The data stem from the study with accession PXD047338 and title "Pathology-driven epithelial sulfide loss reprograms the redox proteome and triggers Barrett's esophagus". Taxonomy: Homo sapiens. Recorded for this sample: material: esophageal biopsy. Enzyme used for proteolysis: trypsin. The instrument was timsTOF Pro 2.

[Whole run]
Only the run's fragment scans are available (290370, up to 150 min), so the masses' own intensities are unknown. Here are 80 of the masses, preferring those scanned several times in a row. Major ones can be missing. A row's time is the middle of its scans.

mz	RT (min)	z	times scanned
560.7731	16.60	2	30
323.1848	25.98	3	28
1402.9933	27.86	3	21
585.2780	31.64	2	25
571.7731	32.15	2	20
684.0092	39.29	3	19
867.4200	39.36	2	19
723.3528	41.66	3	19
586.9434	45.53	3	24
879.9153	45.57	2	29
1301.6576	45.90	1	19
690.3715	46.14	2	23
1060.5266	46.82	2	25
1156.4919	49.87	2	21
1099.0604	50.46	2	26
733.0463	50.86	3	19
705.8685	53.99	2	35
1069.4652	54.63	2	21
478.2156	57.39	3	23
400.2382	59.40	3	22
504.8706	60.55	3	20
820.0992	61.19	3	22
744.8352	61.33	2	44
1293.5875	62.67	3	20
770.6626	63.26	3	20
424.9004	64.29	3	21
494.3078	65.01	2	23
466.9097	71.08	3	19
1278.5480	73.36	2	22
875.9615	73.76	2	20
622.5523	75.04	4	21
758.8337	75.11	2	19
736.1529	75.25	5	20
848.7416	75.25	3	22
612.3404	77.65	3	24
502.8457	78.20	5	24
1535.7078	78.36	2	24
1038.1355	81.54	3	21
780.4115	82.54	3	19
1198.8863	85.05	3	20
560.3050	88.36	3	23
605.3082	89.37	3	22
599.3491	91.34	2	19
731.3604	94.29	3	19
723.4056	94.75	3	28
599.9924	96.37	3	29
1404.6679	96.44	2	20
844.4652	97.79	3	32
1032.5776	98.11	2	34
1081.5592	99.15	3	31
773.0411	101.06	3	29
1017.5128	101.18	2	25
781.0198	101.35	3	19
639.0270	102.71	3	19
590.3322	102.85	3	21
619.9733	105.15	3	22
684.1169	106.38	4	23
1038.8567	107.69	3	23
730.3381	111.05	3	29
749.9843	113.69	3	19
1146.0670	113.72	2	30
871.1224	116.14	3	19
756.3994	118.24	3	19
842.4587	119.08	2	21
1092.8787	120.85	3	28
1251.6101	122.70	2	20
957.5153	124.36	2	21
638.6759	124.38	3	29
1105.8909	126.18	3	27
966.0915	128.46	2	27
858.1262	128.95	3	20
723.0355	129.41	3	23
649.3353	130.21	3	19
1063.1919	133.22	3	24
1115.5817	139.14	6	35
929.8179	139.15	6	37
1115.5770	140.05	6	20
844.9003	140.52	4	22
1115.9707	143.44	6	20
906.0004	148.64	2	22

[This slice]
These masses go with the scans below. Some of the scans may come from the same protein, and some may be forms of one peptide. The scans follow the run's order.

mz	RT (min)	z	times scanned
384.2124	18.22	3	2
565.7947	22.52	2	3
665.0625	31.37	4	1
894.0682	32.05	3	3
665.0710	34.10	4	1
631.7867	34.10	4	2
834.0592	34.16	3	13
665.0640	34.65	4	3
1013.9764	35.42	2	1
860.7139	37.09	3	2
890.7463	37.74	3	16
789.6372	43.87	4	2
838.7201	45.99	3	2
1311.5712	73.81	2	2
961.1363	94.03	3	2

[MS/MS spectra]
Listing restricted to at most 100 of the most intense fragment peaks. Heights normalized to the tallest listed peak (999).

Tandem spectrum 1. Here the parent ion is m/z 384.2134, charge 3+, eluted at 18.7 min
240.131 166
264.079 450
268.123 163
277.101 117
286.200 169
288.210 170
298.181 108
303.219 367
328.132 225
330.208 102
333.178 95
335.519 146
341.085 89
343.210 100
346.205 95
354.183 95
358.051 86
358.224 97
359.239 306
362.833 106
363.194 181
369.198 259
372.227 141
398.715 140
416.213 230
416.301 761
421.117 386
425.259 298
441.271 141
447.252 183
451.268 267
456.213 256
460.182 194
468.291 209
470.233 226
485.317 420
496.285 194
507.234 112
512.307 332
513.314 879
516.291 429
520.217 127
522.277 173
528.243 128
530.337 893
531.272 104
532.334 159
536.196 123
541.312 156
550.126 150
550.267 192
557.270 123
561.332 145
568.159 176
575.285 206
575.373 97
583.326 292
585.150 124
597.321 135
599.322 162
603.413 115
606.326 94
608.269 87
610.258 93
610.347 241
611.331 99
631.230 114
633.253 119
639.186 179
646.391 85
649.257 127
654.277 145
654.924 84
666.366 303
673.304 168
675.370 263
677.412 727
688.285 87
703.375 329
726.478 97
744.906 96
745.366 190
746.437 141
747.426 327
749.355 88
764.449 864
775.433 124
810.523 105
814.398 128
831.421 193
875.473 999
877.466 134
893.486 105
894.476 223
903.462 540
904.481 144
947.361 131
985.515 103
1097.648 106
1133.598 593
Peptide call: EKESFNLKR
Match confidence: 99%
Source protein: E3 ubiquitin-protein ligase BRE1B (RNF40, O75150)
What each peak is: 303.219 (y2), 416.301 (y3), 530.337 (y4), 677.412 (y5), 764.449 (y6), 893.486 (y7), 447.252 (y7²⁺), 513.314 (y4-NH3), 746.437 (y6-H2O), 747.426 (y6-NH3), 875.473 (y7-H2O), 240.131 (b2-H2O), 456.213 (b4-H2O)

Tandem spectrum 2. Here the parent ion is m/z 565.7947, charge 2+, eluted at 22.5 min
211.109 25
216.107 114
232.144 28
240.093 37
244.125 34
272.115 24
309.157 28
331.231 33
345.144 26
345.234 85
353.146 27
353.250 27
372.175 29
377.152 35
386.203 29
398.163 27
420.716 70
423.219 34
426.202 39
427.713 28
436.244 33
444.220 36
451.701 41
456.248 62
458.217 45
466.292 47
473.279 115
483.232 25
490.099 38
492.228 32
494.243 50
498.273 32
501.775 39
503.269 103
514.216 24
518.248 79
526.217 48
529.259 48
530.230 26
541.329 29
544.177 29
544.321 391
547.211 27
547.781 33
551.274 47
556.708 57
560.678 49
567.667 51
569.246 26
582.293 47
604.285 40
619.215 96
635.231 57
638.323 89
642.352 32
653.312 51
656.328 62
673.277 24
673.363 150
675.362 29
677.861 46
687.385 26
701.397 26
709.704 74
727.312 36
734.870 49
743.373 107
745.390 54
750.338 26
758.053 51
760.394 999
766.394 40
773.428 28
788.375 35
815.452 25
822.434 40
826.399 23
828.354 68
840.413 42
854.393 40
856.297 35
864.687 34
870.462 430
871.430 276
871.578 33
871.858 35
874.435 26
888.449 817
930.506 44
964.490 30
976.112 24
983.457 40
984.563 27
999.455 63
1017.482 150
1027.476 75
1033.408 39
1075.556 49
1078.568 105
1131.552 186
Peptide call: LEQSEAQLGR
Match confidence: 99%
Source protein: COP9 signalosome complex subunit 5 (COPS5, Q92905)
What each peak is: 232.144 (y2), 473.279 (y4), 544.321 (y5), 673.363 (y6), 760.394 (y7), 888.449 (y8), 1017.482 (y9), 458.217 (b4), 456.248 (y4-NH3), 656.328 (y6-NH3), 743.373 (y7-NH3), 871.430 (y8-NH3), 569.246 (b5-H2O)

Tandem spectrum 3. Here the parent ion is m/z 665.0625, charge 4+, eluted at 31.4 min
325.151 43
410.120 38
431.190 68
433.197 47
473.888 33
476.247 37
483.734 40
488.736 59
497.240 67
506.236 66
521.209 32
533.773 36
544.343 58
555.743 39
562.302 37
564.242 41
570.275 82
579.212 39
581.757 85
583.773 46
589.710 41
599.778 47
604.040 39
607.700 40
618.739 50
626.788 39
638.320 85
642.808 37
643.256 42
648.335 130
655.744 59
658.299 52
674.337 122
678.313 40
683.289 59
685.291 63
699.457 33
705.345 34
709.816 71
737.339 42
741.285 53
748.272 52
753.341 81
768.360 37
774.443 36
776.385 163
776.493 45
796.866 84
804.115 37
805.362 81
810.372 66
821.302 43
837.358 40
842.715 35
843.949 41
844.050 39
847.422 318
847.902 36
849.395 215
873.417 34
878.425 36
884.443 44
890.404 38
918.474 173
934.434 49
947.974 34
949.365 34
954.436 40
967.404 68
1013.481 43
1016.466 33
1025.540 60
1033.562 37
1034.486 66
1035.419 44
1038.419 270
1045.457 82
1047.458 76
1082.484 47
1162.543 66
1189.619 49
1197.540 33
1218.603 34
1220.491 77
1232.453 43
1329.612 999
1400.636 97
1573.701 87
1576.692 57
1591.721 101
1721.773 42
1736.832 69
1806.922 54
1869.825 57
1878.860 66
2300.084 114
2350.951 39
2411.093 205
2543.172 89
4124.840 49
Peptide call: LDQGNLHTSVSSAQGQ[+0.9840]DAAQSEEKR
Match confidence: 65%
Other possibilities: LDQGNLHTSVSSAQ[+0.9840]GQDAAQSEEKR, 15%; another sequence or form, 20%
The peaks do not settle the modification site.
Source protein: Cornulin (CRNN, Q9UBG3), if the peptide is right
What each peak is (best match): 648.335 (y5), 776.385 (y6), 847.422 (y7), 918.474 (y8), 1162.543 (y10), 709.816 (y13²⁺), 753.341 (y14²⁺), 796.866 (y15²⁺), 810.372 (y23³⁺), 483.734 (b9²⁺), 1016.466 (y9-NH3), 1329.612 (y12-H2O), 1400.636 (y13-H2O), 2411.093 (y23-H2O), 1721.773 (b17-H2O)

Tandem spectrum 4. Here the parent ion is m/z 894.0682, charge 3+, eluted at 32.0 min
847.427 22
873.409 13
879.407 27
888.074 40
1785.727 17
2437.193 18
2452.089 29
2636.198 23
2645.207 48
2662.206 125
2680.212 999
Peptide call: LDQGNLHTSVSSAQGQDAAQSEEKR, carrying an aluminium ion in place of three protons (+23.958 Da) at an undetermined site
Match confidence: 40%
Other possibilities: another sequence or form, 60%
Source protein: Cornulin (CRNN, Q9UBG3), if the peptide is right
What each peak is: 847.427 (y7), 2452.089 (y23), 888.074 (precursor-H2O³⁺), 2680.212 (precursor)

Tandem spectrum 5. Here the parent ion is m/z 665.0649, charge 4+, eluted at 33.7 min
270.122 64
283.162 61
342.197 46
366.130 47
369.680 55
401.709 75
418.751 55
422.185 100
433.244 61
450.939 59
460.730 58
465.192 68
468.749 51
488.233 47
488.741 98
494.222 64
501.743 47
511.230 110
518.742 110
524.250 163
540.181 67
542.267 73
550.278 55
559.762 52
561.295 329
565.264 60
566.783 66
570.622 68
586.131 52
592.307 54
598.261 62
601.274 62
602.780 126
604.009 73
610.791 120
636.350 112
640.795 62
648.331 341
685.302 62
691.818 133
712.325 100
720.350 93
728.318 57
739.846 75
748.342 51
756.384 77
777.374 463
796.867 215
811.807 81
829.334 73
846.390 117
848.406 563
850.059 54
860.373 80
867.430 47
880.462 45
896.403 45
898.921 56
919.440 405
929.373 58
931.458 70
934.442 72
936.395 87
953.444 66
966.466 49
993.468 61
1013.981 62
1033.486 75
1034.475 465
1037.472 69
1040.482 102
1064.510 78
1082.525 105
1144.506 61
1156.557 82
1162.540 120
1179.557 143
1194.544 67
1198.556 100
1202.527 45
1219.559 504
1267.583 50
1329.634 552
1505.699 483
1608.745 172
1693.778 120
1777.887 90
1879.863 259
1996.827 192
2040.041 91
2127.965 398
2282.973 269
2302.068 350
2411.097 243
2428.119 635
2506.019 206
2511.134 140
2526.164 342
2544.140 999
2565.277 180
Peptide call: LDQGNLHTSVSSAQGQDAAQ[+0.9840]SEEKR
Match confidence: 99%
Source protein: Cornulin (CRNN, Q9UBG3)
What each peak is: 561.295 (y4), 648.331 (y5), 777.374 (y6), 848.406 (y7), 919.440 (y8), 1034.475 (y9), 1162.540 (y10), 1219.559 (y11), 1505.699 (y14), 796.867 (y15²⁺), 846.390 (y16²⁺), 1879.863 (y18), 2544.140 (y24), 966.466 (b9), 1144.506 (y10-H2O), 1202.527 (y11-NH3), 601.274 (y11-H2O²⁺), 2411.097 (y23-H2O), 2526.164 (y24-H2O), 739.846 (b15-NH3²⁺), 896.403 (b18-H2O²⁺), 1040.482 (b21-NH3²⁺)

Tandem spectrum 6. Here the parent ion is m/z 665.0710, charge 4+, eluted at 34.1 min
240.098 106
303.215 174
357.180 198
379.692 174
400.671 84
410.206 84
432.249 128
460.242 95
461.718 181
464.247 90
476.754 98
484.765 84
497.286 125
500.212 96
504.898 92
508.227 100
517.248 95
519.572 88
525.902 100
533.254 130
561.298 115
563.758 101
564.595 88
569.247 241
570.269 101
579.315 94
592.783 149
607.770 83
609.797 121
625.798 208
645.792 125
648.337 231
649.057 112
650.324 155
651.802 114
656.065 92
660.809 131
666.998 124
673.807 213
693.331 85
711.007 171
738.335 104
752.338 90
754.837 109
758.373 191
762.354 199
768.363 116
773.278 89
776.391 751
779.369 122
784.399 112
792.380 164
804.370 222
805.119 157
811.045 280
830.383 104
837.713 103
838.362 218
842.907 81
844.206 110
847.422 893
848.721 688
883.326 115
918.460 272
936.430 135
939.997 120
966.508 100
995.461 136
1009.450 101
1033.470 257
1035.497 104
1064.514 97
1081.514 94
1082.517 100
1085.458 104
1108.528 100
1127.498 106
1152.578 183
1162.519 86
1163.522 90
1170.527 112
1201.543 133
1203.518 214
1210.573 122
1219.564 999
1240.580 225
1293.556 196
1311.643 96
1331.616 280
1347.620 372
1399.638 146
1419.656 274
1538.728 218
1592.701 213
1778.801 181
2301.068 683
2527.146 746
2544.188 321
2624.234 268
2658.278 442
Peptide call: LDQGNLHTSVSSAQGQDAAQSEEKR as its M+1 isotope
Match confidence: 45%
Other possibilities: LDQGN[+0.9840]LHTSVSSAQGQDAAQSEEKR, 30%; LDQGNLHTSVSSAQGQ[+0.9840]DAAQSEEKR, 5%; another sequence or form, 20%
Source protein: Cornulin (CRNN, Q9UBG3)
What each peak is (best match): 303.215 (y2), 432.249 (y3), 561.298 (y4), 648.337 (y5), 776.391 (y6), 847.422 (y7), 918.460 (y8), 517.248 (y9²⁺), 609.797 (y11²⁺), 673.807 (y12²⁺), 357.180 (b3), 1152.578 (b11), 758.373 (y6-H2O), 379.692 (y6-H2O²⁺), 1201.543 (y11-NH3), 1399.638 (y13-H2O)

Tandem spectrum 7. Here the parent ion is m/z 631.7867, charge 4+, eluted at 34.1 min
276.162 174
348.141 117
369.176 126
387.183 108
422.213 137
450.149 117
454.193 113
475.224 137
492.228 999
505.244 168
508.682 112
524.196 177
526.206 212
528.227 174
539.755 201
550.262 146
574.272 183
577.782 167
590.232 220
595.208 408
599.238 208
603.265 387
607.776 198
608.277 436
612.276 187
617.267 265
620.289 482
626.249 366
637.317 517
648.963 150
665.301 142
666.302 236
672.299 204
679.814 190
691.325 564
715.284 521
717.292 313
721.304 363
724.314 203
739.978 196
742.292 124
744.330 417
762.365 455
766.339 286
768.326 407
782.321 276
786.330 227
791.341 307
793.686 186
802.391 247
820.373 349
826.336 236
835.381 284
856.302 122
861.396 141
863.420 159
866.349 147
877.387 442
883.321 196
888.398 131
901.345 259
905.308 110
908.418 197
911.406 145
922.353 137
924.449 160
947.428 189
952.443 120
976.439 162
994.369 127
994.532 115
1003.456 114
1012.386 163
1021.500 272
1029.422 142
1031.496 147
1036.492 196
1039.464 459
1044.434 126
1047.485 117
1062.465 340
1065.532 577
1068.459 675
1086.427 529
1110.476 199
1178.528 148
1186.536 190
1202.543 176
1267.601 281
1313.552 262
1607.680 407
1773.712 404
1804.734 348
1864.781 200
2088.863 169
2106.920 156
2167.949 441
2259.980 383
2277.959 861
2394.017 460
Peptide call: LDQGNLHTSVSSAQGQDAAQSEEK plus an aluminium ion in place of three protons (+23.958 Da), site not determined
Match confidence: 40%
Other possibilities: another sequence or form, 60%
Source protein: Cornulin (CRNN, Q9UBG3), if the peptide is right
What each peak is: 492.228 (y4), 620.289 (y5), 691.325 (y6), 762.365 (y7), 901.345 (y8), 1029.422 (y9), 1086.427 (y10), 666.302 (y19³⁺), 2167.949 (y21), 1065.532 (b10), 387.183 (y3-H2O), 603.265 (y5-NH3), 1012.386 (y9-NH3), 599.238 (y11-NH3²⁺), 721.304 (y14-H2O²⁺), 2277.959 (y22-H2O), 2394.017 (y23-NH3), 475.224 (b9-NH3²⁺), 422.213 (internal GNLH)

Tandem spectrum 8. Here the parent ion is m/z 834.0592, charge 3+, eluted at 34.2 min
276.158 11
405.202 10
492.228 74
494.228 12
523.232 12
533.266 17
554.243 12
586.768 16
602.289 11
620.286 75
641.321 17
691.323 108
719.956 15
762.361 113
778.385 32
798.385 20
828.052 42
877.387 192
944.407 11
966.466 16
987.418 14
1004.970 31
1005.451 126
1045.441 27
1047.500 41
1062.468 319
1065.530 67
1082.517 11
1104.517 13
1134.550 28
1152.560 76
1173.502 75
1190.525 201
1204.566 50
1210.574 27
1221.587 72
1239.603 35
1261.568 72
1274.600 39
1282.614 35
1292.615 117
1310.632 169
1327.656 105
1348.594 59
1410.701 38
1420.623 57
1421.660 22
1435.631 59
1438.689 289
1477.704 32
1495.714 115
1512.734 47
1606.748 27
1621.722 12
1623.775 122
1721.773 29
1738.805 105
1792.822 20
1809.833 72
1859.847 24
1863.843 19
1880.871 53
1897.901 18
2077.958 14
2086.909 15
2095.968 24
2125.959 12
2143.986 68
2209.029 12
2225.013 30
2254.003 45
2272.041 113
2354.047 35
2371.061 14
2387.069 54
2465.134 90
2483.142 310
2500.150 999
Against scan 5, the neutral mass is about 157.07 Da lighter. Shared peaks include that scan's b9. Shifted by that mass: scan 5's y6 to 620.286 (y5 here), y7 to 691.323 (y6 here), y8 to 762.361 (y7 here), y9 to 877.387 (y8 here), y10 to 1005.451 (y9 here).
Peptide call: LDQGNLHTSVSSAQGQDAAQSEEK
Match confidence: 99%
Source protein: Cornulin (CRNN, Q9UBG3)
What each peak is: 276.158 (y2), 405.202 (y3), 492.228 (y4), 620.286 (y5), 691.323 (y6), 762.361 (y7), 877.387 (y8), 1005.451 (y9), 1062.468 (y10), 1190.525 (y11), 1261.568 (y12), 1348.594 (y13), 1435.631 (y14), 1621.722 (y16), 1859.847 (y18), 2143.986 (y21), 2272.041 (y22), 2387.069 (y23), 641.321 (b6), 778.385 (b7), 966.466 (b9), 1065.530 (b10), 533.266 (b10²⁺), 1152.560 (b11), 1239.603 (b12), 1310.632 (b13), 1438.689 (b14), 1495.714 (b15), 1623.775 (b16), 1738.805 (b17), 1809.833 (b18), 1880.871 (b19), 1004.970 (b20²⁺), 2095.968 (b21), 2225.013 (b22), 2354.047 (b23), 494.228 (y9-H2O²⁺), 1045.441 (y10-NH3), 523.232 (y10-NH3²⁺), 1173.502 (y11-NH3), 586.768 (y11-H2O²⁺), 2125.959 (y21-H2O), 2254.003 (y22-H2O), 1134.550 (b11-H2O), 1221.587 (b12-H2O), 1292.615 (b13-H2O), 1421.660 (b14-NH3), 1477.704 (b15-H2O), 1606.748 (b16-NH3), 1721.773 (b17-NH3), 1792.822 (b18-NH3), 1863.843 (b19-NH3), 2077.958 (b21-H2O), 1410.701 (a14), 828.052 (precursor-H2O³⁺), 2500.150 (precursor)

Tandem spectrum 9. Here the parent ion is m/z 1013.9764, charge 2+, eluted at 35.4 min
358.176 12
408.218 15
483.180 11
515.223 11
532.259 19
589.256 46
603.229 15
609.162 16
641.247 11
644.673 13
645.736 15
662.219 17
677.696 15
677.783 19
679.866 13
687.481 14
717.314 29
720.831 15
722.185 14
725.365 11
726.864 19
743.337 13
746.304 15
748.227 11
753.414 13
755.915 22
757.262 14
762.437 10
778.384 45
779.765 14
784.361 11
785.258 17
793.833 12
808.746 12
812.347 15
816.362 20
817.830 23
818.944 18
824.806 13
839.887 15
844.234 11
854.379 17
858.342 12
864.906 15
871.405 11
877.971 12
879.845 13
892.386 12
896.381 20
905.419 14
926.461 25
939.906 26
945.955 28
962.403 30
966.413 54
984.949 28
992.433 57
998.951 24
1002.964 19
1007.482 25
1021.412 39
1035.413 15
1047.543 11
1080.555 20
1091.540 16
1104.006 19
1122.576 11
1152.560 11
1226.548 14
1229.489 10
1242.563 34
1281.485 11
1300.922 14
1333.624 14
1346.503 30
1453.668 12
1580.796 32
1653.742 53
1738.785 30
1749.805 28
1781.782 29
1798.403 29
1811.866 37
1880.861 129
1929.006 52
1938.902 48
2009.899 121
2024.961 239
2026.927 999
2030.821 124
Compared with scan 8, the neutral mass is about 473.22 Da lighter. The peaks in common include that scan's b7, b11, b17 and b19. Shifted by that mass: scan 8's y10 to 589.256 (y6 here), y11 to 717.314 (y7 here), y14 to 962.403 (y10 here).
Peptide call: LDQGNLHTSVSSAQGQDAAQ
Match confidence: 85%
Other possibilities: another sequence or form, 15%
Source protein: Cornulin (CRNN, Q9UBG3)
What each peak is: 589.256 (y6), 717.314 (y7), 962.403 (y10), 778.384 (b7), 1152.560 (b11), 1738.785 (b17), 905.419 (b18²⁺), 1880.861 (b19), 1653.742 (y17-NH3), 1781.782 (y18-NH3), 2026.927 (precursor)

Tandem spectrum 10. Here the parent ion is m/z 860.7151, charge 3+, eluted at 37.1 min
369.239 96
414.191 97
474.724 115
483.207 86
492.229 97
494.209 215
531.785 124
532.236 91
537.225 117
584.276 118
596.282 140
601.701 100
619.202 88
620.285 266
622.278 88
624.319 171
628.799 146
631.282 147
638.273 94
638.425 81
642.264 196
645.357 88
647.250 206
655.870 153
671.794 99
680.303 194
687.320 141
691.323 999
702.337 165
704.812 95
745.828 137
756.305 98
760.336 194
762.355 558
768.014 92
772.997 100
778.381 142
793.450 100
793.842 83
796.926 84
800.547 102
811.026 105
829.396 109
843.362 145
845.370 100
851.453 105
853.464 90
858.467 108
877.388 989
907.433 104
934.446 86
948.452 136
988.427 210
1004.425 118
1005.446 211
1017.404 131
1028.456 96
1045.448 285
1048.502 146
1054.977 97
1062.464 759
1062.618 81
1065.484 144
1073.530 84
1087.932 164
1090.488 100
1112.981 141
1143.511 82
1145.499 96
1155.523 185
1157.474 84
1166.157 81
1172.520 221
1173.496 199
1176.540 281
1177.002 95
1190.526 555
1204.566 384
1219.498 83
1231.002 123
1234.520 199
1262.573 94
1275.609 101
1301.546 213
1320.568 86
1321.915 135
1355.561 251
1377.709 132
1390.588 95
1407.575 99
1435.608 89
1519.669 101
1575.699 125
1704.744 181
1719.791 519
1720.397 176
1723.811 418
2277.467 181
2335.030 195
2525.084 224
Compared with scan 8, this peptide measures about 79.97 Da heavier. Recurring here: that scan's y5, y6, y7, y8, y9, y10, y11 and y14. Moved by the same mass: that scan's b10 to 1145.499, b13 to 1390.588.
Peptide call: LDQGNLHTS[+79.9663]VSSAQGQDAAQSEEK
Match confidence: 50%
Other possibilities: LDQGNLHT[+79.9663]SVSSAQGQDAAQSEEK, 45%
The peaks do not settle the modification site.
Source protein: Cornulin (CRNN, Q9UBG3)
What each peak is (best match): 492.229 (y4), 620.285 (y5), 691.323 (y6), 762.355 (y7), 877.388 (y8), 1005.446 (y9), 1062.464 (y10), 1190.526 (y11), 631.282 (y12²⁺), 1435.608 (y14), 414.191 (b4), 778.381 (b7), 1145.499 (b10), 1390.588 (b13), 988.427 (y9-NH3), 1045.448 (y10-NH3), 1172.520 (y11-H2O), 1173.496 (y11-NH3), 622.278 (y12-H2O²⁺), 1704.744 (y17-H3PO4), 948.452 (b9-H3PO4), 474.724 (b9-H3PO4²⁺), 1301.546 (b12-H2O), 843.362 (b16-H2O²⁺)

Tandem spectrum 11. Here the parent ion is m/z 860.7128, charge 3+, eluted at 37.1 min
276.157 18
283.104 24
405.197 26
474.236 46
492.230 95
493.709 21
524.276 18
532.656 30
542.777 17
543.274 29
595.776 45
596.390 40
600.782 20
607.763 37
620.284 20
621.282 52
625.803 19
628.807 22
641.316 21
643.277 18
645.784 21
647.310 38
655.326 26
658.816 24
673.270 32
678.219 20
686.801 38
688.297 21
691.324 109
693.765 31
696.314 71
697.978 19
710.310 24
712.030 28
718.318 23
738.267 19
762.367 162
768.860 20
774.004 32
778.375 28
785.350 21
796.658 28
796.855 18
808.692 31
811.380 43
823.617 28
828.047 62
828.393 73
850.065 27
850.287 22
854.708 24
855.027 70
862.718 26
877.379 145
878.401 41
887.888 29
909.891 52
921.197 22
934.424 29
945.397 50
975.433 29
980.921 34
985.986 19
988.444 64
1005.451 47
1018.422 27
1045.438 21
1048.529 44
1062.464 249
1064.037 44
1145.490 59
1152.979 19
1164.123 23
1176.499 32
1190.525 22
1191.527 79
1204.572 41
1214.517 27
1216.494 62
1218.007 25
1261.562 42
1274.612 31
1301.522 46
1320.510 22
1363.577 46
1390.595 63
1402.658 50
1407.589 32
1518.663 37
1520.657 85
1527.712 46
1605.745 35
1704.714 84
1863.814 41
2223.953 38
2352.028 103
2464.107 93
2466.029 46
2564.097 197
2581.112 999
Against scan 8, the neutral mass is about 79.96 Da heavier. Recurring here: that scan's y5, y6, y7, y8, y9, y10, y11 and y12. Moved by the same mass: scan 8's b10 to 1145.490, b13 to 1390.595, b14 to 1518.663, y21 to 2223.953, y22 to 2352.028.
Peptide call: LDQGNLHTS[+79.9663]VSSAQGQDAAQSEEK
Match confidence: 55%
Other possibilities: LDQGNLHT[+79.9663]SVSSAQGQDAAQSEEK, 40%
The peaks do not settle the modification site.
Source protein: Cornulin (CRNN, Q9UBG3)
What each peak is (best match): 276.157 (y2), 405.197 (y3), 492.230 (y4), 620.284 (y5), 691.324 (y6), 762.367 (y7), 877.379 (y8), 1005.451 (y9), 1062.464 (y10), 1190.525 (y11), 595.776 (y11²⁺), 1261.562 (y12), 718.318 (y14²⁺), 2223.953 (y21), 2352.028 (y22), 1176.499 (y22²⁺), 641.316 (b6), 778.375 (b7), 1145.490 (b10), 1390.595 (b13), 1518.663 (b14), 909.891 (b17²⁺), 945.397 (b18²⁺), 980.921 (b19²⁺), 1152.979 (b22²⁺), 1045.438 (y10-NH3), 1018.422 (y19-NH3²⁺), 1214.517 (b11-H2O), 607.763 (b11-H2O²⁺), 686.801 (b13-H2O²⁺), 1605.745 (b16-H3PO4), 828.047 (precursor-H3PO4³⁺), 854.708 (precursor-H2O³⁺), 855.027 (precursor-NH3³⁺)

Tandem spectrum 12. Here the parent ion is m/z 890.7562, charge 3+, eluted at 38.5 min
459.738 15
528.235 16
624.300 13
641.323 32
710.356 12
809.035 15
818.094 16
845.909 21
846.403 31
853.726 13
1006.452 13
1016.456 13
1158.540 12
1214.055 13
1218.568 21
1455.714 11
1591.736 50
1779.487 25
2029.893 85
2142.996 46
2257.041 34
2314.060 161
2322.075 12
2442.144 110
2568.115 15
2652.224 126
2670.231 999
Peptide call: no peptide assigned

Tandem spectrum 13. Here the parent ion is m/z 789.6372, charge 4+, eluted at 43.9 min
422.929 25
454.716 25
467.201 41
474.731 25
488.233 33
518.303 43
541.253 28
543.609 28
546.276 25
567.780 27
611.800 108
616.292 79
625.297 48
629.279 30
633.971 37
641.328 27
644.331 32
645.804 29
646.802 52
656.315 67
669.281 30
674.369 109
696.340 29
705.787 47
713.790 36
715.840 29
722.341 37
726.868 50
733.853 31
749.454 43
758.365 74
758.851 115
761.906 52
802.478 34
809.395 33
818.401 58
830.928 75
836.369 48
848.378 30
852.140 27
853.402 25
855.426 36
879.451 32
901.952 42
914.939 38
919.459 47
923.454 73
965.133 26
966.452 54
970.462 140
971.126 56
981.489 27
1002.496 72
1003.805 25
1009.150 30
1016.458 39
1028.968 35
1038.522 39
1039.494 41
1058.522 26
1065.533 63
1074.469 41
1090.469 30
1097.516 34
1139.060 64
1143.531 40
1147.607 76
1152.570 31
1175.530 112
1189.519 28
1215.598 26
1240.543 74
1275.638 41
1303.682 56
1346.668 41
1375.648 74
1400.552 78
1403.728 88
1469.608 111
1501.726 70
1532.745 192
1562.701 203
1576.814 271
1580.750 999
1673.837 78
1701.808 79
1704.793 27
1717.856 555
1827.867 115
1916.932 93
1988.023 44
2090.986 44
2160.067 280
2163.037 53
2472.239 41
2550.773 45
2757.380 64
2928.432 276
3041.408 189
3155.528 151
Peptide call: LDQGNLHTSVSSAQGQDAAQ[+0.9840]SEEKRGITAR
Match confidence: 15%
Other possibilities: LDQGNLHTSVSSAQGQDAAQSEEKR[+0.9840]GITAR, 10%; LDQGNLHTSVSSAQGQ[+0.9840]DAAQSEEKRGITAR, 10%; another sequence or form, 65%
The peaks do not settle the modification site.
Source protein: Cornulin (CRNN, Q9UBG3), if the peptide is right
What each peak is (best match): 1532.745 (y14), 830.928 (y15²⁺), 1717.856 (y16), 923.454 (y17²⁺), 1916.932 (y18), 1002.496 (y19²⁺), 2090.986 (y20), 1139.060 (y22²⁺), 641.328 (b6), 966.452 (b9), 1065.533 (b10), 1152.570 (b11), 758.365 (y14-NH3²⁺), 1827.867 (y17-H2O), 914.939 (y17-NH3²⁺), 474.731 (b9-H2O²⁺), 567.780 (b11-H2O²⁺), 611.800 (b12-NH3²⁺), 3155.528 (precursor)

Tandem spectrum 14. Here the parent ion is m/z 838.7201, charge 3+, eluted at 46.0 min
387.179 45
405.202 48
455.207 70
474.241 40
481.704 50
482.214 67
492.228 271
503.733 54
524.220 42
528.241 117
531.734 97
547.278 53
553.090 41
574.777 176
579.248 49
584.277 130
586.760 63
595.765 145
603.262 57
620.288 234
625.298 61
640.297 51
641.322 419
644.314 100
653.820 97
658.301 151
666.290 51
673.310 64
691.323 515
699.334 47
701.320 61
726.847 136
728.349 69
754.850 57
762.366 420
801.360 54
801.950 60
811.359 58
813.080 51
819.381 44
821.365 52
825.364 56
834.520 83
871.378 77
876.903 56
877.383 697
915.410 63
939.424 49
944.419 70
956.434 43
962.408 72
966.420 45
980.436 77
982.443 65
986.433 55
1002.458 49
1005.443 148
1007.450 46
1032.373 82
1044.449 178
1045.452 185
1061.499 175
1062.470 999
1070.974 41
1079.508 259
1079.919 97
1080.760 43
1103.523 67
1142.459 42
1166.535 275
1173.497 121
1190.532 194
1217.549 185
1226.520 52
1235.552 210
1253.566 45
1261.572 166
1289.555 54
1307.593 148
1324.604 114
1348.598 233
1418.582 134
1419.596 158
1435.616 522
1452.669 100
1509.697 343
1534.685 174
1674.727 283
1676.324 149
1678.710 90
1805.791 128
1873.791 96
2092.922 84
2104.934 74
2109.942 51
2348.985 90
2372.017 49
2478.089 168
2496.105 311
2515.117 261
Peptide call: no peptide assigned

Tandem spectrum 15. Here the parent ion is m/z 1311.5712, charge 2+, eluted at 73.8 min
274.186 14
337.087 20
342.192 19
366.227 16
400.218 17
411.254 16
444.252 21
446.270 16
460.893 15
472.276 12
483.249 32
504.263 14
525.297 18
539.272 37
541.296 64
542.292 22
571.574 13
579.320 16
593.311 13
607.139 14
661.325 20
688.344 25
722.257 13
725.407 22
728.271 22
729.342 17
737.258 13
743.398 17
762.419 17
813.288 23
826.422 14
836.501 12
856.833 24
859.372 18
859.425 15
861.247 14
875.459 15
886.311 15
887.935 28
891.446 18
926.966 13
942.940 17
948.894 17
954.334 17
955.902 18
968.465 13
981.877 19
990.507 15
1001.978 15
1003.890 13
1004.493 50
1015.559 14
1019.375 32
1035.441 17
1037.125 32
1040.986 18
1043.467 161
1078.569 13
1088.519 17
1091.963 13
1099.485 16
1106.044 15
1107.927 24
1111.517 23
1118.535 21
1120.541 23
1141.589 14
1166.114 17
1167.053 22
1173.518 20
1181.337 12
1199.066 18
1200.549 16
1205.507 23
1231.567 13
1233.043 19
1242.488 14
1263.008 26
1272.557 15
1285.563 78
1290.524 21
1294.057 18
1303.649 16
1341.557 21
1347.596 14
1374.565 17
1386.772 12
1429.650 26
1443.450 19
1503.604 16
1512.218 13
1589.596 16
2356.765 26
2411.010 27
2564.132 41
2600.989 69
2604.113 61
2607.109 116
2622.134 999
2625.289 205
Peptide call: TLSVAAAFNEDEDSEPEEM[+15.9949]PPEAK
Match confidence: 90%
Source protein: PEST proteolytic signal-containing nuclear protein (PCNP, Q8WW12)
What each peak is: 541.296 (y5), 1043.467 (y9), 1374.565 (y12), 1503.604 (y13), 472.276 (b5), 875.459 (b9), 1004.493 (b10), 525.297 (b6-H2O), 743.398 (b8-H2O), 2622.134 (precursor)

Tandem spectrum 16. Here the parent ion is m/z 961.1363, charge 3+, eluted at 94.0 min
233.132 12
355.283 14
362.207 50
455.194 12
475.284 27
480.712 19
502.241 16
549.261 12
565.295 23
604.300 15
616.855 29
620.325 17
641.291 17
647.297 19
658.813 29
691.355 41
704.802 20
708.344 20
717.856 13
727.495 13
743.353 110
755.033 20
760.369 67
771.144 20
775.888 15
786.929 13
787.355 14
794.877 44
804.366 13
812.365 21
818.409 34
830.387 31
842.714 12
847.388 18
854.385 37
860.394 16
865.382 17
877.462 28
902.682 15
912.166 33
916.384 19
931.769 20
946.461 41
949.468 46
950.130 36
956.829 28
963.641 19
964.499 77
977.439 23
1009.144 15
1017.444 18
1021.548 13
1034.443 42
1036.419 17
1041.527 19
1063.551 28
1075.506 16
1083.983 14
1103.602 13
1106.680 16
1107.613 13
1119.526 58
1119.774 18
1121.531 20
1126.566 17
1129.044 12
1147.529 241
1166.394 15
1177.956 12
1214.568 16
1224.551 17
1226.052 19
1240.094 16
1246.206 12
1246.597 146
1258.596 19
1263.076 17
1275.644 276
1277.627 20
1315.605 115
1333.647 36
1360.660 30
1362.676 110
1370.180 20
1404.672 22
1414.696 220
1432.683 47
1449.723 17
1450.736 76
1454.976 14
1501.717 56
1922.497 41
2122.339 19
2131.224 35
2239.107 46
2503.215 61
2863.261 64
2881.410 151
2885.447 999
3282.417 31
Peptide call: TPGESSAISM[+15.9949]GIVSVSSPDVSSVSELTNK
Match confidence: 98%
Source protein: E3 ubiquitin-protein ligase HECTD1 (HECTD1, Q9ULT8)
What each peak is: 362.207 (y3), 475.284 (y4), 691.355 (y6), 877.462 (y8), 964.499 (y9), 1063.551 (y10), 1275.644 (y12), 1362.676 (y13), 1449.723 (y14), 818.409 (y16²⁺), 1126.566 (y22²⁺), 743.353 (b8), 830.387 (b9), 977.439 (b10), 1034.443 (b11), 1147.529 (b12), 1246.597 (b13), 1333.647 (b14), 1432.683 (b15), 1258.596 (y12-NH3), 1240.094 (y25-H2O²⁺), 812.365 (b9-H2O), 1315.605 (b14-H2O), 1414.696 (b15-H2O), 1501.717 (b16-H2O), 2881.410 (precursor)

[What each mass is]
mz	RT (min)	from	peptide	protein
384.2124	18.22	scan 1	EKESFNLKR	RNF40
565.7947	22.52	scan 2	LEQSEAQLGR	COPS5
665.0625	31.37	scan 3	LDQGNLHTSVSSAQGQ[+0.9840]DAAQSEEKR (uncertain)	CRNN, if the peptide is right
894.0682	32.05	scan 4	LDQGNLHTSVSSAQGQDAAQSEEKR with an aluminium ion in place of three protons (+23.958 Da) (unlocalised) (only a guess)	CRNN, if the peptide is right
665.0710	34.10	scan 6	LDQGNLHTSVSSAQGQDAAQSEEKR as its M+1 isotope (modification uncertain)	CRNN
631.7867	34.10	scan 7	LDQGNLHTSVSSAQGQDAAQSEEK + an aluminium ion in place of three protons (+23.958 Da) (site open) (only a guess)	CRNN, if the peptide is right
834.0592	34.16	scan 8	LDQGNLHTSVSSAQGQDAAQSEEK	CRNN
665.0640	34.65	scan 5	LDQGNLHTSVSSAQGQDAAQ[+0.9840]SEEKR	CRNN
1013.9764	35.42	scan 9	LDQGNLHTSVSSAQGQDAAQ	CRNN
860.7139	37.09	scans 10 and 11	LDQGNLHTS[+79.9663]VSSAQGQDAAQSEEK (site uncertain)	CRNN
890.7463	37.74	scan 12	no label	-
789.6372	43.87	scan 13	LDQGNLHTSVSSAQGQDAAQ[+0.9840]SEEKRGITAR (only a guess)	CRNN, if the peptide is right
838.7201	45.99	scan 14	no label	-
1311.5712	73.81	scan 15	TLSVAAAFNEDEDSEPEEM[+15.9949]PPEAK	PCNP
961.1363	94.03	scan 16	TPGESSAISM[+15.9949]GIVSVSSPDVSSVSELTNK	HECTD1

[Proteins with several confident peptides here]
- Scans 5, 6, 8, 9, 10 and 11: 3 peptides of Cornulin (CRNN, Q9UBG3). These scans cover residues 455-479 of its 495 residues. Scans 3, 4, 7 and 13 may belong here too.